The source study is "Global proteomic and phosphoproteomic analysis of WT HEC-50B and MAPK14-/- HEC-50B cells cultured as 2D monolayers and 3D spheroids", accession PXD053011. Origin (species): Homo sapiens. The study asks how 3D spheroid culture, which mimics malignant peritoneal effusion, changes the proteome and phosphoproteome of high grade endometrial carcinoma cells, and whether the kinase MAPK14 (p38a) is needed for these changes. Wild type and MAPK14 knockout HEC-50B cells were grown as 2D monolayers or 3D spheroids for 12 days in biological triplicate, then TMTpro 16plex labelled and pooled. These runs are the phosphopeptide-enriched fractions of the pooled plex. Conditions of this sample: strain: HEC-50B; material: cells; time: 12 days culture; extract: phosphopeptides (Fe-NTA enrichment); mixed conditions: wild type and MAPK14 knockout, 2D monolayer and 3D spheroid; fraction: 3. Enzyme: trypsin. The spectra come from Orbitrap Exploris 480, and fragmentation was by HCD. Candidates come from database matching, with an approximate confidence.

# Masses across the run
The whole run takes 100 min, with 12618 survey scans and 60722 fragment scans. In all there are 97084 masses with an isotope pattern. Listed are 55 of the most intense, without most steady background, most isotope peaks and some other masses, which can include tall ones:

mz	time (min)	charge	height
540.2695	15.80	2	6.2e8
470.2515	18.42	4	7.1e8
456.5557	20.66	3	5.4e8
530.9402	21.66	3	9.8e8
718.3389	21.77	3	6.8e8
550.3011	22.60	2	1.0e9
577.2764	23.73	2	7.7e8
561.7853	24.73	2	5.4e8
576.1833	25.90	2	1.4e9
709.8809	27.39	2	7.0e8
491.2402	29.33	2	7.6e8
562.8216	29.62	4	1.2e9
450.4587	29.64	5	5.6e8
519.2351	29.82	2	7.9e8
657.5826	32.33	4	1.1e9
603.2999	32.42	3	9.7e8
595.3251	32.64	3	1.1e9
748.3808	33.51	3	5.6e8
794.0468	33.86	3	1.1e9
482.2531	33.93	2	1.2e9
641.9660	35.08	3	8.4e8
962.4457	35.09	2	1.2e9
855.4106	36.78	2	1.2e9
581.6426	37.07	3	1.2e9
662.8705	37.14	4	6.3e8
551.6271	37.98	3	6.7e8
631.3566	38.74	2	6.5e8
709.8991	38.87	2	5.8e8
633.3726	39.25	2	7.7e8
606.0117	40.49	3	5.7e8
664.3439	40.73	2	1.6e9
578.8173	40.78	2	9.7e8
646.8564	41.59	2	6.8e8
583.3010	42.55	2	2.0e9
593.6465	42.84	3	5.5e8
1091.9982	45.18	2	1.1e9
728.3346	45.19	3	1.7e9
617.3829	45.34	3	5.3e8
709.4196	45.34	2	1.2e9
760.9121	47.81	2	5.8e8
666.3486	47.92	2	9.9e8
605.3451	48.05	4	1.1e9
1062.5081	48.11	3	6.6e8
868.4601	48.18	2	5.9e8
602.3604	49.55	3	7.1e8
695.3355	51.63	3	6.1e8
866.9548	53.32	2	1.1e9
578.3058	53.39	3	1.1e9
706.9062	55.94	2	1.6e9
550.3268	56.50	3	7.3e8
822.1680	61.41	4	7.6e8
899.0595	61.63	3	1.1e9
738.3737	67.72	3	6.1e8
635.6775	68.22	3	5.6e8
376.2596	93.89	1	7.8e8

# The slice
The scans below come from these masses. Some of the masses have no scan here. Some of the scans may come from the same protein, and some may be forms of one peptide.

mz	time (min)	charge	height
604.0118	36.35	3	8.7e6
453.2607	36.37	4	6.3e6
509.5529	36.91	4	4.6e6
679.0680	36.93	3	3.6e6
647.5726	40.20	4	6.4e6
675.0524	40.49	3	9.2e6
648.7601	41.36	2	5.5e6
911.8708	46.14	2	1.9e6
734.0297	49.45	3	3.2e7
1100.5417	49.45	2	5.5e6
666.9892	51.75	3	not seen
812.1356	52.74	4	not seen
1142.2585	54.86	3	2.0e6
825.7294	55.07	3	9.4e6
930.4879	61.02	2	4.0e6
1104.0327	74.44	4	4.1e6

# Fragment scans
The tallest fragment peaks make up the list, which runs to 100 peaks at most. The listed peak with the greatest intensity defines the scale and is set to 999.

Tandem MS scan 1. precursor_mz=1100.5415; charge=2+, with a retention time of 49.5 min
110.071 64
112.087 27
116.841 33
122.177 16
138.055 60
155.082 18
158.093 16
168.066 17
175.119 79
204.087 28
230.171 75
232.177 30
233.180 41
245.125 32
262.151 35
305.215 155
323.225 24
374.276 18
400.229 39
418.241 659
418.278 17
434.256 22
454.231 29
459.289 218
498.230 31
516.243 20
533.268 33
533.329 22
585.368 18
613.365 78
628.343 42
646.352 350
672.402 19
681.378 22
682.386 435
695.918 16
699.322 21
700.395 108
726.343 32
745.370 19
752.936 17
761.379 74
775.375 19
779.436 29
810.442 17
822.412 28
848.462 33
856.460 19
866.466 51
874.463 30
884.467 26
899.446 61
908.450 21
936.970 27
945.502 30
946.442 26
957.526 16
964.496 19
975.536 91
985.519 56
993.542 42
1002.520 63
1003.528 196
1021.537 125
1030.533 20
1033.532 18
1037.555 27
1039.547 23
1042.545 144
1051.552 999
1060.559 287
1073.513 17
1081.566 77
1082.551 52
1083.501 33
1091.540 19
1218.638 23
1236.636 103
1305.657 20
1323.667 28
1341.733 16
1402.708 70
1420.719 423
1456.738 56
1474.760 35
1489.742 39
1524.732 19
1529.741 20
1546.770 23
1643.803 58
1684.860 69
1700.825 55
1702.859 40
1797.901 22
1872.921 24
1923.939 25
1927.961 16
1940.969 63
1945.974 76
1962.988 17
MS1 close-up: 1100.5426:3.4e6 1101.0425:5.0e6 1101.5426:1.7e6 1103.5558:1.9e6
Peak labels: 175.119 y1 +R, 262.151 y2 +S, 418.241 y4 +GV, 533.268 y5 +D, 646.352 y6 +L, 761.379 y7 +D, 874.463 y8 +L, 945.502 y9 +A, 1002.520 y10 +G, 1236.636 y12 +HP, 1323.667 y13 +S, 1420.719 y14 +P, 459.289 b2 +(tmtpro)-PG, 613.365 b4 +PG, 158.093 y1-NH3, 245.125 y2-NH3, 400.229 y4-H2O, 516.243 y5-NH3, 628.343 y6-H2O, 856.460 y8-H2O, 1081.566 y11-H2O, 1082.551 y11-NH3, 1305.657 y13-H2O, 1402.708 y14-H2O, 1489.742 y15-H3PO4, 745.370 y15-H3PO4(2+), 1546.770 y16-H3PO4, 1643.803 y17-H3PO4, 822.412 y17-H3PO4(2+), 1700.825 y18-H3PO4, 682.386 b5-H3PO4, 779.436 b6-H3PO4, 866.466 b7-H3PO4, 946.442 b7-H2O, 1003.528 b8-H3PO4, 1083.501 b8-H2O, 1341.733 b12-H3PO4, 1684.860 b15-H3PO4, 964.496 b18-H3PO4(2+), 374.276 a1, 585.368 a4, 1051.552 parent-H3PO4(2+), 1091.540 parent-H2O(2+), 155.082 int(GP), 454.231 int(PGALD), 110.071 Imm-H, 112.087 Imm-R-NH3, 305.215 cleaved tag
Match: (tmtpro)-PGPGS(ph)PSHPGALDLDGVSR (almost certain)
From: SH3 and PX domain-containing protein 2B (SH3PXD2B, A1X283)

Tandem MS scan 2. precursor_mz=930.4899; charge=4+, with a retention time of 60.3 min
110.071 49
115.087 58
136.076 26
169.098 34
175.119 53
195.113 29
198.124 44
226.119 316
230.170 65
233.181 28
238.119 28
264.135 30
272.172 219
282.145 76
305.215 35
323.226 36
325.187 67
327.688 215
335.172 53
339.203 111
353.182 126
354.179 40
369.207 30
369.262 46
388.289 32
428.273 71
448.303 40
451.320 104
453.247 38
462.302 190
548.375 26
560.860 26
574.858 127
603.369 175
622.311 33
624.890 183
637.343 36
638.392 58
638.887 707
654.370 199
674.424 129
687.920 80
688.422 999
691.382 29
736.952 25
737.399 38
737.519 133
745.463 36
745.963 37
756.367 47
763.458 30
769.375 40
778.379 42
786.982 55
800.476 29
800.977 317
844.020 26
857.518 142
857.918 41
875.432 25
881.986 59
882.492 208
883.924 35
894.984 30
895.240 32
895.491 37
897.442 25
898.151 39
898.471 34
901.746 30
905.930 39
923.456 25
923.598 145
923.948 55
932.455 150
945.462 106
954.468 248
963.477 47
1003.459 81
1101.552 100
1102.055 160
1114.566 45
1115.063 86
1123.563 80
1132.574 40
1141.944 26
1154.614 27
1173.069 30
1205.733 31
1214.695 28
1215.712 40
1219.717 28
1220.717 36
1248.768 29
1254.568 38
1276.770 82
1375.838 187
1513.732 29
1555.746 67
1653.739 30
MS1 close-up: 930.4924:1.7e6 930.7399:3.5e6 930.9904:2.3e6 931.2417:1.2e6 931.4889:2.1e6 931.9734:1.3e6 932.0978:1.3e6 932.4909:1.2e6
Peak labels: 175.119 y1 +R, 272.172 y2 +P, 428.273 y3 +R, 654.370 y5 +PE, 327.688 y5(2+), 1653.739 y14, 1003.459 y18(2+), 737.519 b1 +(tmtpro)-K(tmtpro), 369.262 b1(2+), 923.598 b2 +W, 462.302 b2(2+), 574.858 b4(2+) +PQ, 1205.733 b5 +G, 603.369 b5(2+), 1276.770 b6 +A, 638.887 b6(2+), 1375.838 b7 +V, 688.422 b7(2+), 736.952 b8(2+) +P, 800.977 b9(2+) +Q, 857.518 b10(2+) +L, 637.343 y5-NH3, 737.399 y6-H3PO4, 369.207 y6-H3PO4(2+), 1555.746 y14-H3PO4, 778.379 y14-H3PO4(2+), 954.468 y18-H3PO4(2+), 1123.563 y21-H3PO4(2+), 1248.768 a6, 169.098 int(AP), 195.113 int(PP), 198.124 int(PQ-CO), 226.119 int(PQ), 264.135 int(PPS-H2O), 282.145 int(PPS), 325.187 int(VPQ), 339.203 int(PQL), 353.182 int(PPSA), 354.179 int(PQGA), 453.247 int(PQGAV), 305.215 cleaved tag
Match: (tmtpro)-K(tmtpro)WPQGAVPQLPPSAPATSEMTTT(ph)PERPR (highly likely)
From: Multifunctional protein CAD (CAD, P27708)

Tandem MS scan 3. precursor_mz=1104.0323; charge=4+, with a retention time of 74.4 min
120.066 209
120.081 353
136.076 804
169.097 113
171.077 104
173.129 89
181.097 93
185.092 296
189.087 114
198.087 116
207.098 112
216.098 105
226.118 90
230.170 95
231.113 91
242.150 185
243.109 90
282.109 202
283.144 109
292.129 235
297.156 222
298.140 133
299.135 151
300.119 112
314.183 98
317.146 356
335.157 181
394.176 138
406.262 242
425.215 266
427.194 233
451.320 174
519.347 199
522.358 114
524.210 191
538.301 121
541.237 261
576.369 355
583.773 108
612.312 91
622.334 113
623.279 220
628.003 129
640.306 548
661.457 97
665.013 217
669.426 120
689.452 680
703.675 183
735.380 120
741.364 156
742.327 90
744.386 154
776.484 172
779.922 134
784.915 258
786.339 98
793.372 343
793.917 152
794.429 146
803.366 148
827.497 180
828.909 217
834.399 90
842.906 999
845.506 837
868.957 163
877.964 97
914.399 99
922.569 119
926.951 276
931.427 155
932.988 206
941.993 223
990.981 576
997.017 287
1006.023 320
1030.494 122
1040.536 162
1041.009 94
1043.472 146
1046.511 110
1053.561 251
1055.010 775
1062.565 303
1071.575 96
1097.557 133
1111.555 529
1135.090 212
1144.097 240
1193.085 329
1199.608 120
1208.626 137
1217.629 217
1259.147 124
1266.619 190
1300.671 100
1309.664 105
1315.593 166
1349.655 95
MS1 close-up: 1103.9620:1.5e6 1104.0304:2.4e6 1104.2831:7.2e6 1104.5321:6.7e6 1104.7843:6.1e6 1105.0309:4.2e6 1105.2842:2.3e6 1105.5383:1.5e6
Peak labels: 120.066 y1 +T, 207.098 y2 +S, 335.157 y3 +Q, 406.262 b1 +(tmtpro)-T, 519.347 b2 +L, 576.369 b3 +G, 689.452 b4 +L, 776.484 b5 +S, 1040.536 b7 +S(ph)P, 1315.593 b9 +C(cam)D, 793.372 b11(2+) +NR, 842.906 b12(2+) +V, 926.951 b14(2+) +PA, 990.981 b15(2+) +Q, 1055.010 b16(2+) +Q, 1111.555 b17(2+) +L, 1193.085 b18(2+) +Y, 1266.619 b19(2+) +F, 189.087 y2-H2O, 317.146 y3-H2O, 845.506 b6-H3PO4, 744.386 b11-H3PO4(2+), 793.917 b12-H3PO4(2+), 834.399 b12-NH3(2+), 877.964 b14-H3PO4(2+), 941.993 b15-H3PO4(2+), 1006.023 b16-H3PO4(2+), 1062.565 b17-H3PO4(2+), 1144.097 b18-H3PO4(2+), 661.457 a4, 169.097 int(PA), 185.092 int(PS), 198.087 int(QS-H2O), 216.098 int(QS), 242.150 int(QL), 243.109 int(NQ), 292.129 int(YQ), 297.156 int(PAQ), 299.135 int(PSN), 425.215 int(PAQQ), 427.194 int(PSNQ), 538.301 int(PAQQL), 541.237 int(PSNQN), 640.306 int(PSNQNV), 742.327 int(PC(cam)DNRV), 120.081 Imm-F, 136.076 Imm-Y
Match: (tmtpro)-TLGLSS(ph)PC(cam)DNRVPAQQLYFTTPSNQNVYQVDSLQST (almost certain)
From: Dual specificity protein phosphatase 6 (DUSP6, Q16828)

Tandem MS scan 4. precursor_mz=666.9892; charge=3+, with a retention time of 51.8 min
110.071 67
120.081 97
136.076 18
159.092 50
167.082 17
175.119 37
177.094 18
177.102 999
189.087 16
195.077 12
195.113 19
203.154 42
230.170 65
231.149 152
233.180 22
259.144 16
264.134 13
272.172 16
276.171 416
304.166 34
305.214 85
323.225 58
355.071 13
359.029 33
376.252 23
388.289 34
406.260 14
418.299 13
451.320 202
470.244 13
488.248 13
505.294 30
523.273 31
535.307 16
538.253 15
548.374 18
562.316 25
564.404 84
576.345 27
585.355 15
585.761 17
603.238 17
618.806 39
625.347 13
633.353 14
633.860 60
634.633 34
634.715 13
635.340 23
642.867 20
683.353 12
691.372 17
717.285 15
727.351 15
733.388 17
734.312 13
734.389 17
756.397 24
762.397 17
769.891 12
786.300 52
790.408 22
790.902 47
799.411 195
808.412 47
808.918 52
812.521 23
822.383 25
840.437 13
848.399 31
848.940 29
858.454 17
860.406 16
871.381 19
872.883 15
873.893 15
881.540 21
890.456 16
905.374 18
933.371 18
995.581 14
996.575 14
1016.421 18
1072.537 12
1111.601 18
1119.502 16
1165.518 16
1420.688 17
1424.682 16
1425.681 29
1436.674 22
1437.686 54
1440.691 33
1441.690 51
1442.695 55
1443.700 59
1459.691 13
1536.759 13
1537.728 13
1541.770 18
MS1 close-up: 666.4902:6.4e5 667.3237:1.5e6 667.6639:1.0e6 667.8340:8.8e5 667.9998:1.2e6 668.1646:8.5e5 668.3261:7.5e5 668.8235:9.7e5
Peak labels: 175.119 y1 +R, 259.144 y4(2+) +GRE, 1165.518 y9, 562.316 b3 +(tmtpro)-GAE, 633.353 b4 +A, 762.397 b5 +E, 110.071 Imm-H, 305.214 cleaved tag
Match: (tmtpro)-GAEAEARSS(ph)THGRER picked at isotope +1 (less likely); or (tmtpro)-GAEAEARS(ph)STHGRER picked at isotope +1 (less likely); or (tmtpro)-GAEAEARSST(ph)HGRER picked at isotope +1 (less likely)
Too few site-determining ions to place the modification firmly.
From: U4/U6.U5 tri-snRNP-associated protein 1 (SART1, O43290), if the peptide is right

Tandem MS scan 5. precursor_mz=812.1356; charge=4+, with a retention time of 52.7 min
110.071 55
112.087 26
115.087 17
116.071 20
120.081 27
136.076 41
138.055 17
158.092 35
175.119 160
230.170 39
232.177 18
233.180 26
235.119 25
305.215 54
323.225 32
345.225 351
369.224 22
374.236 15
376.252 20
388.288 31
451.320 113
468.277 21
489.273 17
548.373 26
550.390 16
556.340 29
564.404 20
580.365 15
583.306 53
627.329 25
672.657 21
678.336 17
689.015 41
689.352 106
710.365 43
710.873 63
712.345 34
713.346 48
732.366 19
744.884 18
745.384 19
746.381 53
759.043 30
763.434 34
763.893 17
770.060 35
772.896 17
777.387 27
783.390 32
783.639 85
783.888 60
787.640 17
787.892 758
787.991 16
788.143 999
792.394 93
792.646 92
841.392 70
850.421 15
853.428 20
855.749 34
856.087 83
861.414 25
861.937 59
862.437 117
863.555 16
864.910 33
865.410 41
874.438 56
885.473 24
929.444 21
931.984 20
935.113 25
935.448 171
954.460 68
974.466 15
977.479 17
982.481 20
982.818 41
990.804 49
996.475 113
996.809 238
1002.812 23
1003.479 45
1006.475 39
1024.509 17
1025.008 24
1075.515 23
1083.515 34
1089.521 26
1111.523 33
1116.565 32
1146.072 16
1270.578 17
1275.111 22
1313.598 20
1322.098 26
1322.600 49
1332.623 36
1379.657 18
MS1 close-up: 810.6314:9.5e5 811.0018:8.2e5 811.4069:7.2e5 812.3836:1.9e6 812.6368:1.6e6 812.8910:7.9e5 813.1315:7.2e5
Peak labels: 175.119 y1 +R, 345.225 y3 +GL, 689.352 y7, 746.381 y8 +G, 874.438 y9 +Q, 1003.479 y10 +E, 1116.565 y11 +L, 710.365 y13(2+) +FR, 468.277 b1 +(tmtpro)-Y, 583.306 b2 +D, 712.345 b3 +E, 841.392 b4 +E, 1083.515 b6 +LE, 713.346 b9(2+) +GER, 158.092 y1-NH3, 744.884 y14-H3PO4(2+), 861.937 y16-H3PO4(2+), 864.910 b12-H3PO4(2+), 1270.578 b18-NH3(2+), 787.640 parent-H3PO4(4+), 110.071 Imm-H, 112.087 Imm-R-NH3, 120.081 Imm-F, 136.076 Imm-Y, 305.215 cleaved tag, 710.873 y13(2+) isotope, 745.384 y14-H3PO4(2+) isotope, 862.437 y16-H3PO4(2+) isotope, 865.410 b12-H3PO4(2+) isotope
Match: (tmtpro)-YDEELEGERPHS(ph)FRLEQGGTADGLR (almost certain)
From: U4/U6.U5 tri-snRNP-associated protein 1 (SART1, O43290)

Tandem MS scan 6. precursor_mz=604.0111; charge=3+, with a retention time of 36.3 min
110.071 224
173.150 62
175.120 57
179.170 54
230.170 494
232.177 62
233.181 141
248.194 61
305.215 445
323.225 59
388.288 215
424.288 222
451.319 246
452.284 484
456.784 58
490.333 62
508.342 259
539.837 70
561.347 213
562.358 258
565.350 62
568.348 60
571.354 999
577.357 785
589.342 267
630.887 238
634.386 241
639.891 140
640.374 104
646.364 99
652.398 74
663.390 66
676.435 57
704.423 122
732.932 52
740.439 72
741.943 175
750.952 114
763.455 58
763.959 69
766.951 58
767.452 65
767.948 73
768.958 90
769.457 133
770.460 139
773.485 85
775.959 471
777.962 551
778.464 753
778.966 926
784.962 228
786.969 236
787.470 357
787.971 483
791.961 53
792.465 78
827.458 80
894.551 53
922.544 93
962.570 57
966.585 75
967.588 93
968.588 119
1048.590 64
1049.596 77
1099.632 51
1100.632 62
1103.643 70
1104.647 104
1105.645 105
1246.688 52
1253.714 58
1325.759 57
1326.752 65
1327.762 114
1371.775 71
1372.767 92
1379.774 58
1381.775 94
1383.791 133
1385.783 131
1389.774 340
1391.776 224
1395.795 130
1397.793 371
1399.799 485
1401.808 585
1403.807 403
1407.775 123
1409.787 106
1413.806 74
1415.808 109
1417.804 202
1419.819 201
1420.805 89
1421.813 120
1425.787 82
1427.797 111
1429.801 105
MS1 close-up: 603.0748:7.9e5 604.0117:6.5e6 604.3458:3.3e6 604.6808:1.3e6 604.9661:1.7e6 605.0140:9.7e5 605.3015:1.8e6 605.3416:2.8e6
Peak labels: 451.319 y1 +K(tmtpro), 508.342 y2 +G, 452.284 b1 +(tmtpro)-F, 589.342 b2 +H, 646.364 b3 +G, 539.837 b4(2+) +K(tmtpro), 568.348 b5(2+) +G, 490.333 y2-H2O, 634.386 y4-H3PO4, 562.358 y6-H3PO4(2+), 630.887 y7-H3PO4(2+), 424.288 a1, 561.347 a2, 571.354 parent-H3PO4(3+), 110.071 Imm-H, 305.215 cleaved tag
Match: (tmtpro)-FHGK(tmtpro)GS(ph)GK(tmtpro) (almost certain)
From: U4/U6.U5 tri-snRNP-associated protein 1 (SART1, O43290)

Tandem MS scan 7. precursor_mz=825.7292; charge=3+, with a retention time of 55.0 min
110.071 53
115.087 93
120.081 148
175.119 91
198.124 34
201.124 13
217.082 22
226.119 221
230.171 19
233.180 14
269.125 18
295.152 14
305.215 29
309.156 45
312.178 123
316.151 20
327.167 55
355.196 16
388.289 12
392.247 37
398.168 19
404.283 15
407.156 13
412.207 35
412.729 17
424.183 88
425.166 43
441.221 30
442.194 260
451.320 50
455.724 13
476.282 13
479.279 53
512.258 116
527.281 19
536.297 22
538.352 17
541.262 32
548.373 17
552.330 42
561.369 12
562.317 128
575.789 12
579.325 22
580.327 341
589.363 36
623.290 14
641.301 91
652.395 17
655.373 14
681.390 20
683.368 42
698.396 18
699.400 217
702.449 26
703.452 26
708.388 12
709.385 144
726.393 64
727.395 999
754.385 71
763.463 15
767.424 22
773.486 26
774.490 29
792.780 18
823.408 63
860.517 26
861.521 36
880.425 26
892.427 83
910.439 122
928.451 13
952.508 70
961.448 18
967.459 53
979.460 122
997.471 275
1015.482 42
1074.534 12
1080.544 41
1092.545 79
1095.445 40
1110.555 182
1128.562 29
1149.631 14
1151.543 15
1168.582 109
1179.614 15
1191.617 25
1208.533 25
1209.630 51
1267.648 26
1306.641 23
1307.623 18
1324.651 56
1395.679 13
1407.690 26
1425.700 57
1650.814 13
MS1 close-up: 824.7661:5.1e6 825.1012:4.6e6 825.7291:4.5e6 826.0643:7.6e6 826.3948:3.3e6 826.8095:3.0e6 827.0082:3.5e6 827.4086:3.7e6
Peak labels: 175.119 y1 +R, 312.178 y2 +H, 441.221 y3 +E, 512.258 y4 +A, 641.301 y5 +E, 754.385 y6 +L, 1095.445 y9 +SSS(ph), 1208.533 y10 +L, 392.247 b1 +(tmtpro)-S, 479.279 b2 +S, 580.327 b3 +T, 727.395 b4 +F, 952.508 b6 +PQ, 1168.582 b8 +TD, 1267.648 b9 +V, 295.152 y2-NH3, 623.290 y5-H2O, 823.408 y7-H3PO4, 412.207 y7-H3PO4(2+), 910.439 y8-H3PO4, 455.724 y8-H3PO4(2+), 997.471 y9-H3PO4, 1110.555 y10-H3PO4, 1209.630 y11-H3PO4, 1324.651 y12-H3PO4, 1425.700 y13-H3PO4, 1650.814 y15-H3PO4, 562.317 b3-H2O, 709.385 b4-H2O, 552.330 a3, 699.400 a4, 198.124 int(PQ-CO), 201.124 int(LS), 217.082 int(TD), 226.119 int(PQ), 309.156 int(PQT-H2O), 316.151 int(TDV), 327.167 int(PQT), 442.194 int(PQTD), 541.262 int(PQTDV), 110.071 Imm-H, 120.081 Imm-F, 305.215 cleaved tag
Match: (tmtpro)-SSTFPQTDVLSSS(ph)LEAEHR (almost certain)
From: Vasculin (GPBP1, Q86WP2)

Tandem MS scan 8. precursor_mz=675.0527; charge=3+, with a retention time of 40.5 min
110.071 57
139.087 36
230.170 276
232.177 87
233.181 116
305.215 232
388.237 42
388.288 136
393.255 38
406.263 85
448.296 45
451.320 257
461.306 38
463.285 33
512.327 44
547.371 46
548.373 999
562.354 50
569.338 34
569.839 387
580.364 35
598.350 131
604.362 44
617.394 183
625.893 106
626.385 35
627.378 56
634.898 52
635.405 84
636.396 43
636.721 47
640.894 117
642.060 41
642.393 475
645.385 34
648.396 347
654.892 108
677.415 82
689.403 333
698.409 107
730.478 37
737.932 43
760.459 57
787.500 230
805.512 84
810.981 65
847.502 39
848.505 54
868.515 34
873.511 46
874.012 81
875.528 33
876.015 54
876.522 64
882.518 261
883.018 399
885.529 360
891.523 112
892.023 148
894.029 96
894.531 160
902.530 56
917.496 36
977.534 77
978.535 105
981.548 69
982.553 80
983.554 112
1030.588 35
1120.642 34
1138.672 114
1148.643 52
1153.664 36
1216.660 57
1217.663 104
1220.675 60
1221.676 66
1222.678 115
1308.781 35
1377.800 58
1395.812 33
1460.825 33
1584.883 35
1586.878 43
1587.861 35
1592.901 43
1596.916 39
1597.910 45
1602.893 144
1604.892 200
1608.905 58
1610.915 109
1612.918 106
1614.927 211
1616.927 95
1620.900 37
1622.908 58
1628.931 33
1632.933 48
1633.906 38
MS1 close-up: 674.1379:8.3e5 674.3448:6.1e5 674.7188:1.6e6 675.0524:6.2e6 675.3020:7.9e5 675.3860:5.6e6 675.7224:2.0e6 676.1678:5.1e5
Peak labels: 451.320 y1 +K(tmtpro), 548.373 y2 +P, 406.263 b1 +(tmtpro)-T, 463.285 b2 +G, 448.296 b3(2+) +K(tmtpro), 512.327 b4(2+) +Q, 1138.672 b5 +D, 569.839 b5(2+), 598.350 b6(2+) +G, 1308.781 b7 +L, 654.892 b7(2+), 617.394 y3-H3PO4, 730.478 y4-H3PO4, 787.500 y5-H3PO4, 902.530 y6-H3PO4, 1030.588 y7-H3PO4, 760.459 y9-H3PO4(2+), 1377.800 b8-H3PO4, 689.403 b8-H3PO4(2+), 737.932 b9-H3PO4(2+), 642.393 parent-H3PO4(3+), 305.215 cleaved tag
Match: (tmtpro)-TGK(tmtpro)QDGLS(ph)PK(tmtpro) (almost certain)
From: SH3 and PX domain-containing protein 2B (SH3PXD2B, A1X283)

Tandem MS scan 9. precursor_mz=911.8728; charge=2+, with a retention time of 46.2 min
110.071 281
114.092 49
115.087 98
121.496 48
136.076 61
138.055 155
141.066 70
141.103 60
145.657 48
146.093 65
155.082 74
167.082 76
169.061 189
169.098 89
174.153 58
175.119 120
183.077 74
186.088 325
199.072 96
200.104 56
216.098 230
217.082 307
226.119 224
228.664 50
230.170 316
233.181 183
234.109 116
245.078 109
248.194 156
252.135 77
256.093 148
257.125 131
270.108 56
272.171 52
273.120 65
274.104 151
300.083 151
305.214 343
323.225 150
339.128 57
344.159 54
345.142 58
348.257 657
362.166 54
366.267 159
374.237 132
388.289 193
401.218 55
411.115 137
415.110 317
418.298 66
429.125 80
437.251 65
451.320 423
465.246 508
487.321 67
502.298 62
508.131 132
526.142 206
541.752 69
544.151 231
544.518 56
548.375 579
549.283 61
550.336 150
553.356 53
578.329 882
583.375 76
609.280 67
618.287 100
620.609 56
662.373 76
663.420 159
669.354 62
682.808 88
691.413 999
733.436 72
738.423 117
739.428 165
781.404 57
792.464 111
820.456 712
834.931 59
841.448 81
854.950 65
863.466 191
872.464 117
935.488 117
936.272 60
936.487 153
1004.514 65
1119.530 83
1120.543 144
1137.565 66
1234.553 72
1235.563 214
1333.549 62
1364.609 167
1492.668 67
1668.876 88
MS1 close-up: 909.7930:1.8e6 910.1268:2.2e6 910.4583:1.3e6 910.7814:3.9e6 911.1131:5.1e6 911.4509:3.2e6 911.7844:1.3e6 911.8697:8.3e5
Peak labels: 234.109 y2 +QS, 362.166 y4 +AG, 465.246 b1 +(tmtpro)-C(cam), 578.329 b2 +L, 691.413 b3 +I, 820.456 b4 +E, 935.488 b5 +D, 216.098 y2-H2O, 217.082 y2-NH3, 273.120 y3-H2O, 274.104 y3-NH3, 344.159 y4-H2O, 345.142 y4-NH3, 1119.530 b7-H3PO4, 1234.553 b8-H3PO4, 437.251 a1, 550.336 a2, 663.420 a3, 792.464 a4, 257.125 int(AGQ), 305.214 cleaved tag
Match: (tmtpro)-C(cam)LIEDS(ph)DDEAGQS (almost certain)
From: Cytoplasmic tRNA 2-thiolation protein 2 (CTU2, Q2VPK5)

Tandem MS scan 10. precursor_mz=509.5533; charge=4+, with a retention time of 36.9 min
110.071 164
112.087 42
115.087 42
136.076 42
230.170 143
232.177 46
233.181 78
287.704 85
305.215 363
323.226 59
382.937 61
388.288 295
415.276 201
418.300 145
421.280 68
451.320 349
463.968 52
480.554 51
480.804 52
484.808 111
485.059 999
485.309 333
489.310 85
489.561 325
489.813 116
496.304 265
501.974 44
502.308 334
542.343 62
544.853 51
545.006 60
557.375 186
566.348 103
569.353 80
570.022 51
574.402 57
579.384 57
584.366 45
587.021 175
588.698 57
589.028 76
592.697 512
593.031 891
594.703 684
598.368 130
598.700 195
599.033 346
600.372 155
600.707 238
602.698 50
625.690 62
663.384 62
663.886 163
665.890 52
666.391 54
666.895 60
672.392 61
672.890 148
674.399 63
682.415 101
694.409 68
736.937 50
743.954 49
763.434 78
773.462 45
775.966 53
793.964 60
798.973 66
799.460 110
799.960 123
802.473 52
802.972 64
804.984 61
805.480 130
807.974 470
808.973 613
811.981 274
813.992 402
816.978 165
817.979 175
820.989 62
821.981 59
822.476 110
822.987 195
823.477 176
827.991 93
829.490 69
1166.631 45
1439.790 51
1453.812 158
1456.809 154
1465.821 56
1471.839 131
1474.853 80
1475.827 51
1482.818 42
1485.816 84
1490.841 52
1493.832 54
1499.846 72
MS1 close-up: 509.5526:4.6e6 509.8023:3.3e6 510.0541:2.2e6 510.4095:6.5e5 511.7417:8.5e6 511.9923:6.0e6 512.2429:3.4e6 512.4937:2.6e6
Peak labels: 451.320 y1 +K(tmtpro), 566.348 y2 +D, 694.409 y3 +Q, 418.300 b1 +(tmtpro)-L, 574.402 b2 +R, 287.704 b2(2+), 763.434 y4-H3PO4, 598.368 y5-H3PO4(2+), 682.415 y7-H3PO4(2+), 557.375 b2-NH3, 579.384 b5-NH3(2+), 743.954 b8-H3PO4(2+), 485.059 parent-H3PO4(4+), 112.087 Imm-R-NH3, 305.215 cleaved tag, 485.309 parent-H3PO4(4+) isotope
Match: (tmtpro)-LRPAK(tmtpro)S(ph)QDK(tmtpro) (almost certain)
From: SH3 and PX domain-containing protein 2B (SH3PXD2B, A1X283)

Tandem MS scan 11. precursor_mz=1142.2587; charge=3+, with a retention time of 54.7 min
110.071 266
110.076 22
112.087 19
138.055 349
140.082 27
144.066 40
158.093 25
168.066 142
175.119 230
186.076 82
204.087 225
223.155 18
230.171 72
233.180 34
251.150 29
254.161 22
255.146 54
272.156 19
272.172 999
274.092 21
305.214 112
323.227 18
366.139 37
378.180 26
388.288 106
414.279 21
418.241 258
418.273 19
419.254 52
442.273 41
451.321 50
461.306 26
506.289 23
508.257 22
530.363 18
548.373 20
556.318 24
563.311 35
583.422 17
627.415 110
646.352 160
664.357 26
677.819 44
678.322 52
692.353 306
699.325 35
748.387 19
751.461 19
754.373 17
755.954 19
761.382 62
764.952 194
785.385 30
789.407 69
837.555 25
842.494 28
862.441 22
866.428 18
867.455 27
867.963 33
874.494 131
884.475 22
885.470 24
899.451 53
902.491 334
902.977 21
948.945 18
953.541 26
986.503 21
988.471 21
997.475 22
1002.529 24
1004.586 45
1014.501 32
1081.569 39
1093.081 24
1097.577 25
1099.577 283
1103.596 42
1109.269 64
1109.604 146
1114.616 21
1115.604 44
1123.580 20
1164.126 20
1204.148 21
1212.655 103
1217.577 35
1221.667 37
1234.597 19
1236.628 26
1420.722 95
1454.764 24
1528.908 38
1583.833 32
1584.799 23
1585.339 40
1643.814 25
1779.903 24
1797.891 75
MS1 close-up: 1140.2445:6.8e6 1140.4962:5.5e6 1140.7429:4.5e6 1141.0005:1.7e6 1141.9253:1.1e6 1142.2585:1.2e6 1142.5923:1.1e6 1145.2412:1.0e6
Peak labels: 175.119 y1 +R, 418.241 y4 +GVS, 646.352 y6 +LD, 761.382 y7 +D, 1002.529 y10 +GAL, 1099.577 y11 +P, 1236.628 y12 +H, 1420.722 y14 +PS, 419.254 b1 +(tmtpro)-N, 506.289 b2 +S, 563.311 b3 +G, 692.353 b4 +E, 789.407 b5 +P, 902.491 b6 +L, 1528.908 b9 +PPK(tmtpro), 764.952 b9(2+), 158.093 y1-NH3, 1081.569 y11-H2O, 1643.814 y17-H3PO4, 1797.891 y19-H3PO4, 899.451 y19-H3PO4(2+), 1115.604 y20-H3PO4(2+), 1164.126 y21-H3PO4(2+), 1212.655 y22-H3PO4(2+), 884.475 b6-H2O, 885.470 b6-NH3, 755.954 b9-H2O(2+), 953.541 b14-H3PO4(2+), 1454.764 b24-H3PO4(2+), 664.357 a4, 874.494 a6, 1109.269 parent-H3PO4(3+), 530.363 int(PK(tmtpro)), 627.415 int(PPK(tmtpro)), 837.555 int(PLPPK(tmtpro)), 110.071 Imm-H, 112.087 Imm-R-NH3, 305.214 cleaved tag, 1109.604 parent-H3PO4(3+) isotope
Match: (tmtpro)-NSGEPLPPK(tmtpro)PGPGS(ph)PSHPGALDLDGVSR picked at isotope +1 (almost certain)
From: SH3 and PX domain-containing protein 2B (SH3PXD2B, A1X283)

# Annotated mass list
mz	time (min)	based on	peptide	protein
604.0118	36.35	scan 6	(tmtpro)-FHGK(tmtpro)GS(ph)GK(tmtpro)	SART1
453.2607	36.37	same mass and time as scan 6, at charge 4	(tmtpro)-FHGK(tmtpro)GS(ph)GK(tmtpro)	SART1
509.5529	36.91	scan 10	(tmtpro)-LRPAK(tmtpro)S(ph)QDK(tmtpro)	SH3PXD2B
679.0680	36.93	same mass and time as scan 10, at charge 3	(tmtpro)-LRPAK(tmtpro)S(ph)QDK(tmtpro)	SH3PXD2B
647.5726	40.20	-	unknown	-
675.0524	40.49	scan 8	(tmtpro)-TGK(tmtpro)QDGLS(ph)PK(tmtpro)	SH3PXD2B
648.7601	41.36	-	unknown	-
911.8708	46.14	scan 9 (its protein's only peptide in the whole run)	(tmtpro)-C(cam)LIEDS(ph)DDEAGQS	CTU2 (rests on one peptide)
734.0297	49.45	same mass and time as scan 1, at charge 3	(tmtpro)-PGPGS(ph)PSHPGALDLDGVSR	SH3PXD2B
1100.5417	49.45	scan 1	(tmtpro)-PGPGS(ph)PSHPGALDLDGVSR	SH3PXD2B
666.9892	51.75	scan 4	(tmtpro)-GAEAEARSS(ph)THGRER picked at isotope +1 (only a guess)	SART1, if the peptide is right
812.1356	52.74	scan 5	(tmtpro)-YDEELEGERPHS(ph)FRLEQGGTADGLR	SART1
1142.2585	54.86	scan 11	(tmtpro)-NSGEPLPPK(tmtpro)PGPGS(ph)PSHPGALDLDGVSR picked at isotope +1	SH3PXD2B
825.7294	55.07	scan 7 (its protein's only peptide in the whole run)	(tmtpro)-SSTFPQTDVLSSS(ph)LEAEHR	GPBP1 (rests on one peptide)
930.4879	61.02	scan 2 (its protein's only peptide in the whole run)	(tmtpro)-K(tmtpro)WPQGAVPQLPPSAPATSEMTTT(ph)PERPR	CAD (rests on one peptide)
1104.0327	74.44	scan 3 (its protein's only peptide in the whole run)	(tmtpro)-TLGLSS(ph)PC(cam)DNRVPAQQLYFTTPSNQNVYQVDSLQST	DUSP6 (rests on one peptide)

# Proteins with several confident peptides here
- Scans 1, 8, 10 and 11: 4 peptides of SH3 and PX domain-containing protein 2B (SH3PXD2B, A1X283). These scans cover residues 278-305, 670-678 and 713-722 of its 911 residues.
- Scans 5 and 6: 2 peptides of U4/U6.U5 tri-snRNP-associated protein 1 (SART1, O43290). These scans cover residues 337-361 and 733-740 of its 800 residues. Scan 4 may belong here too.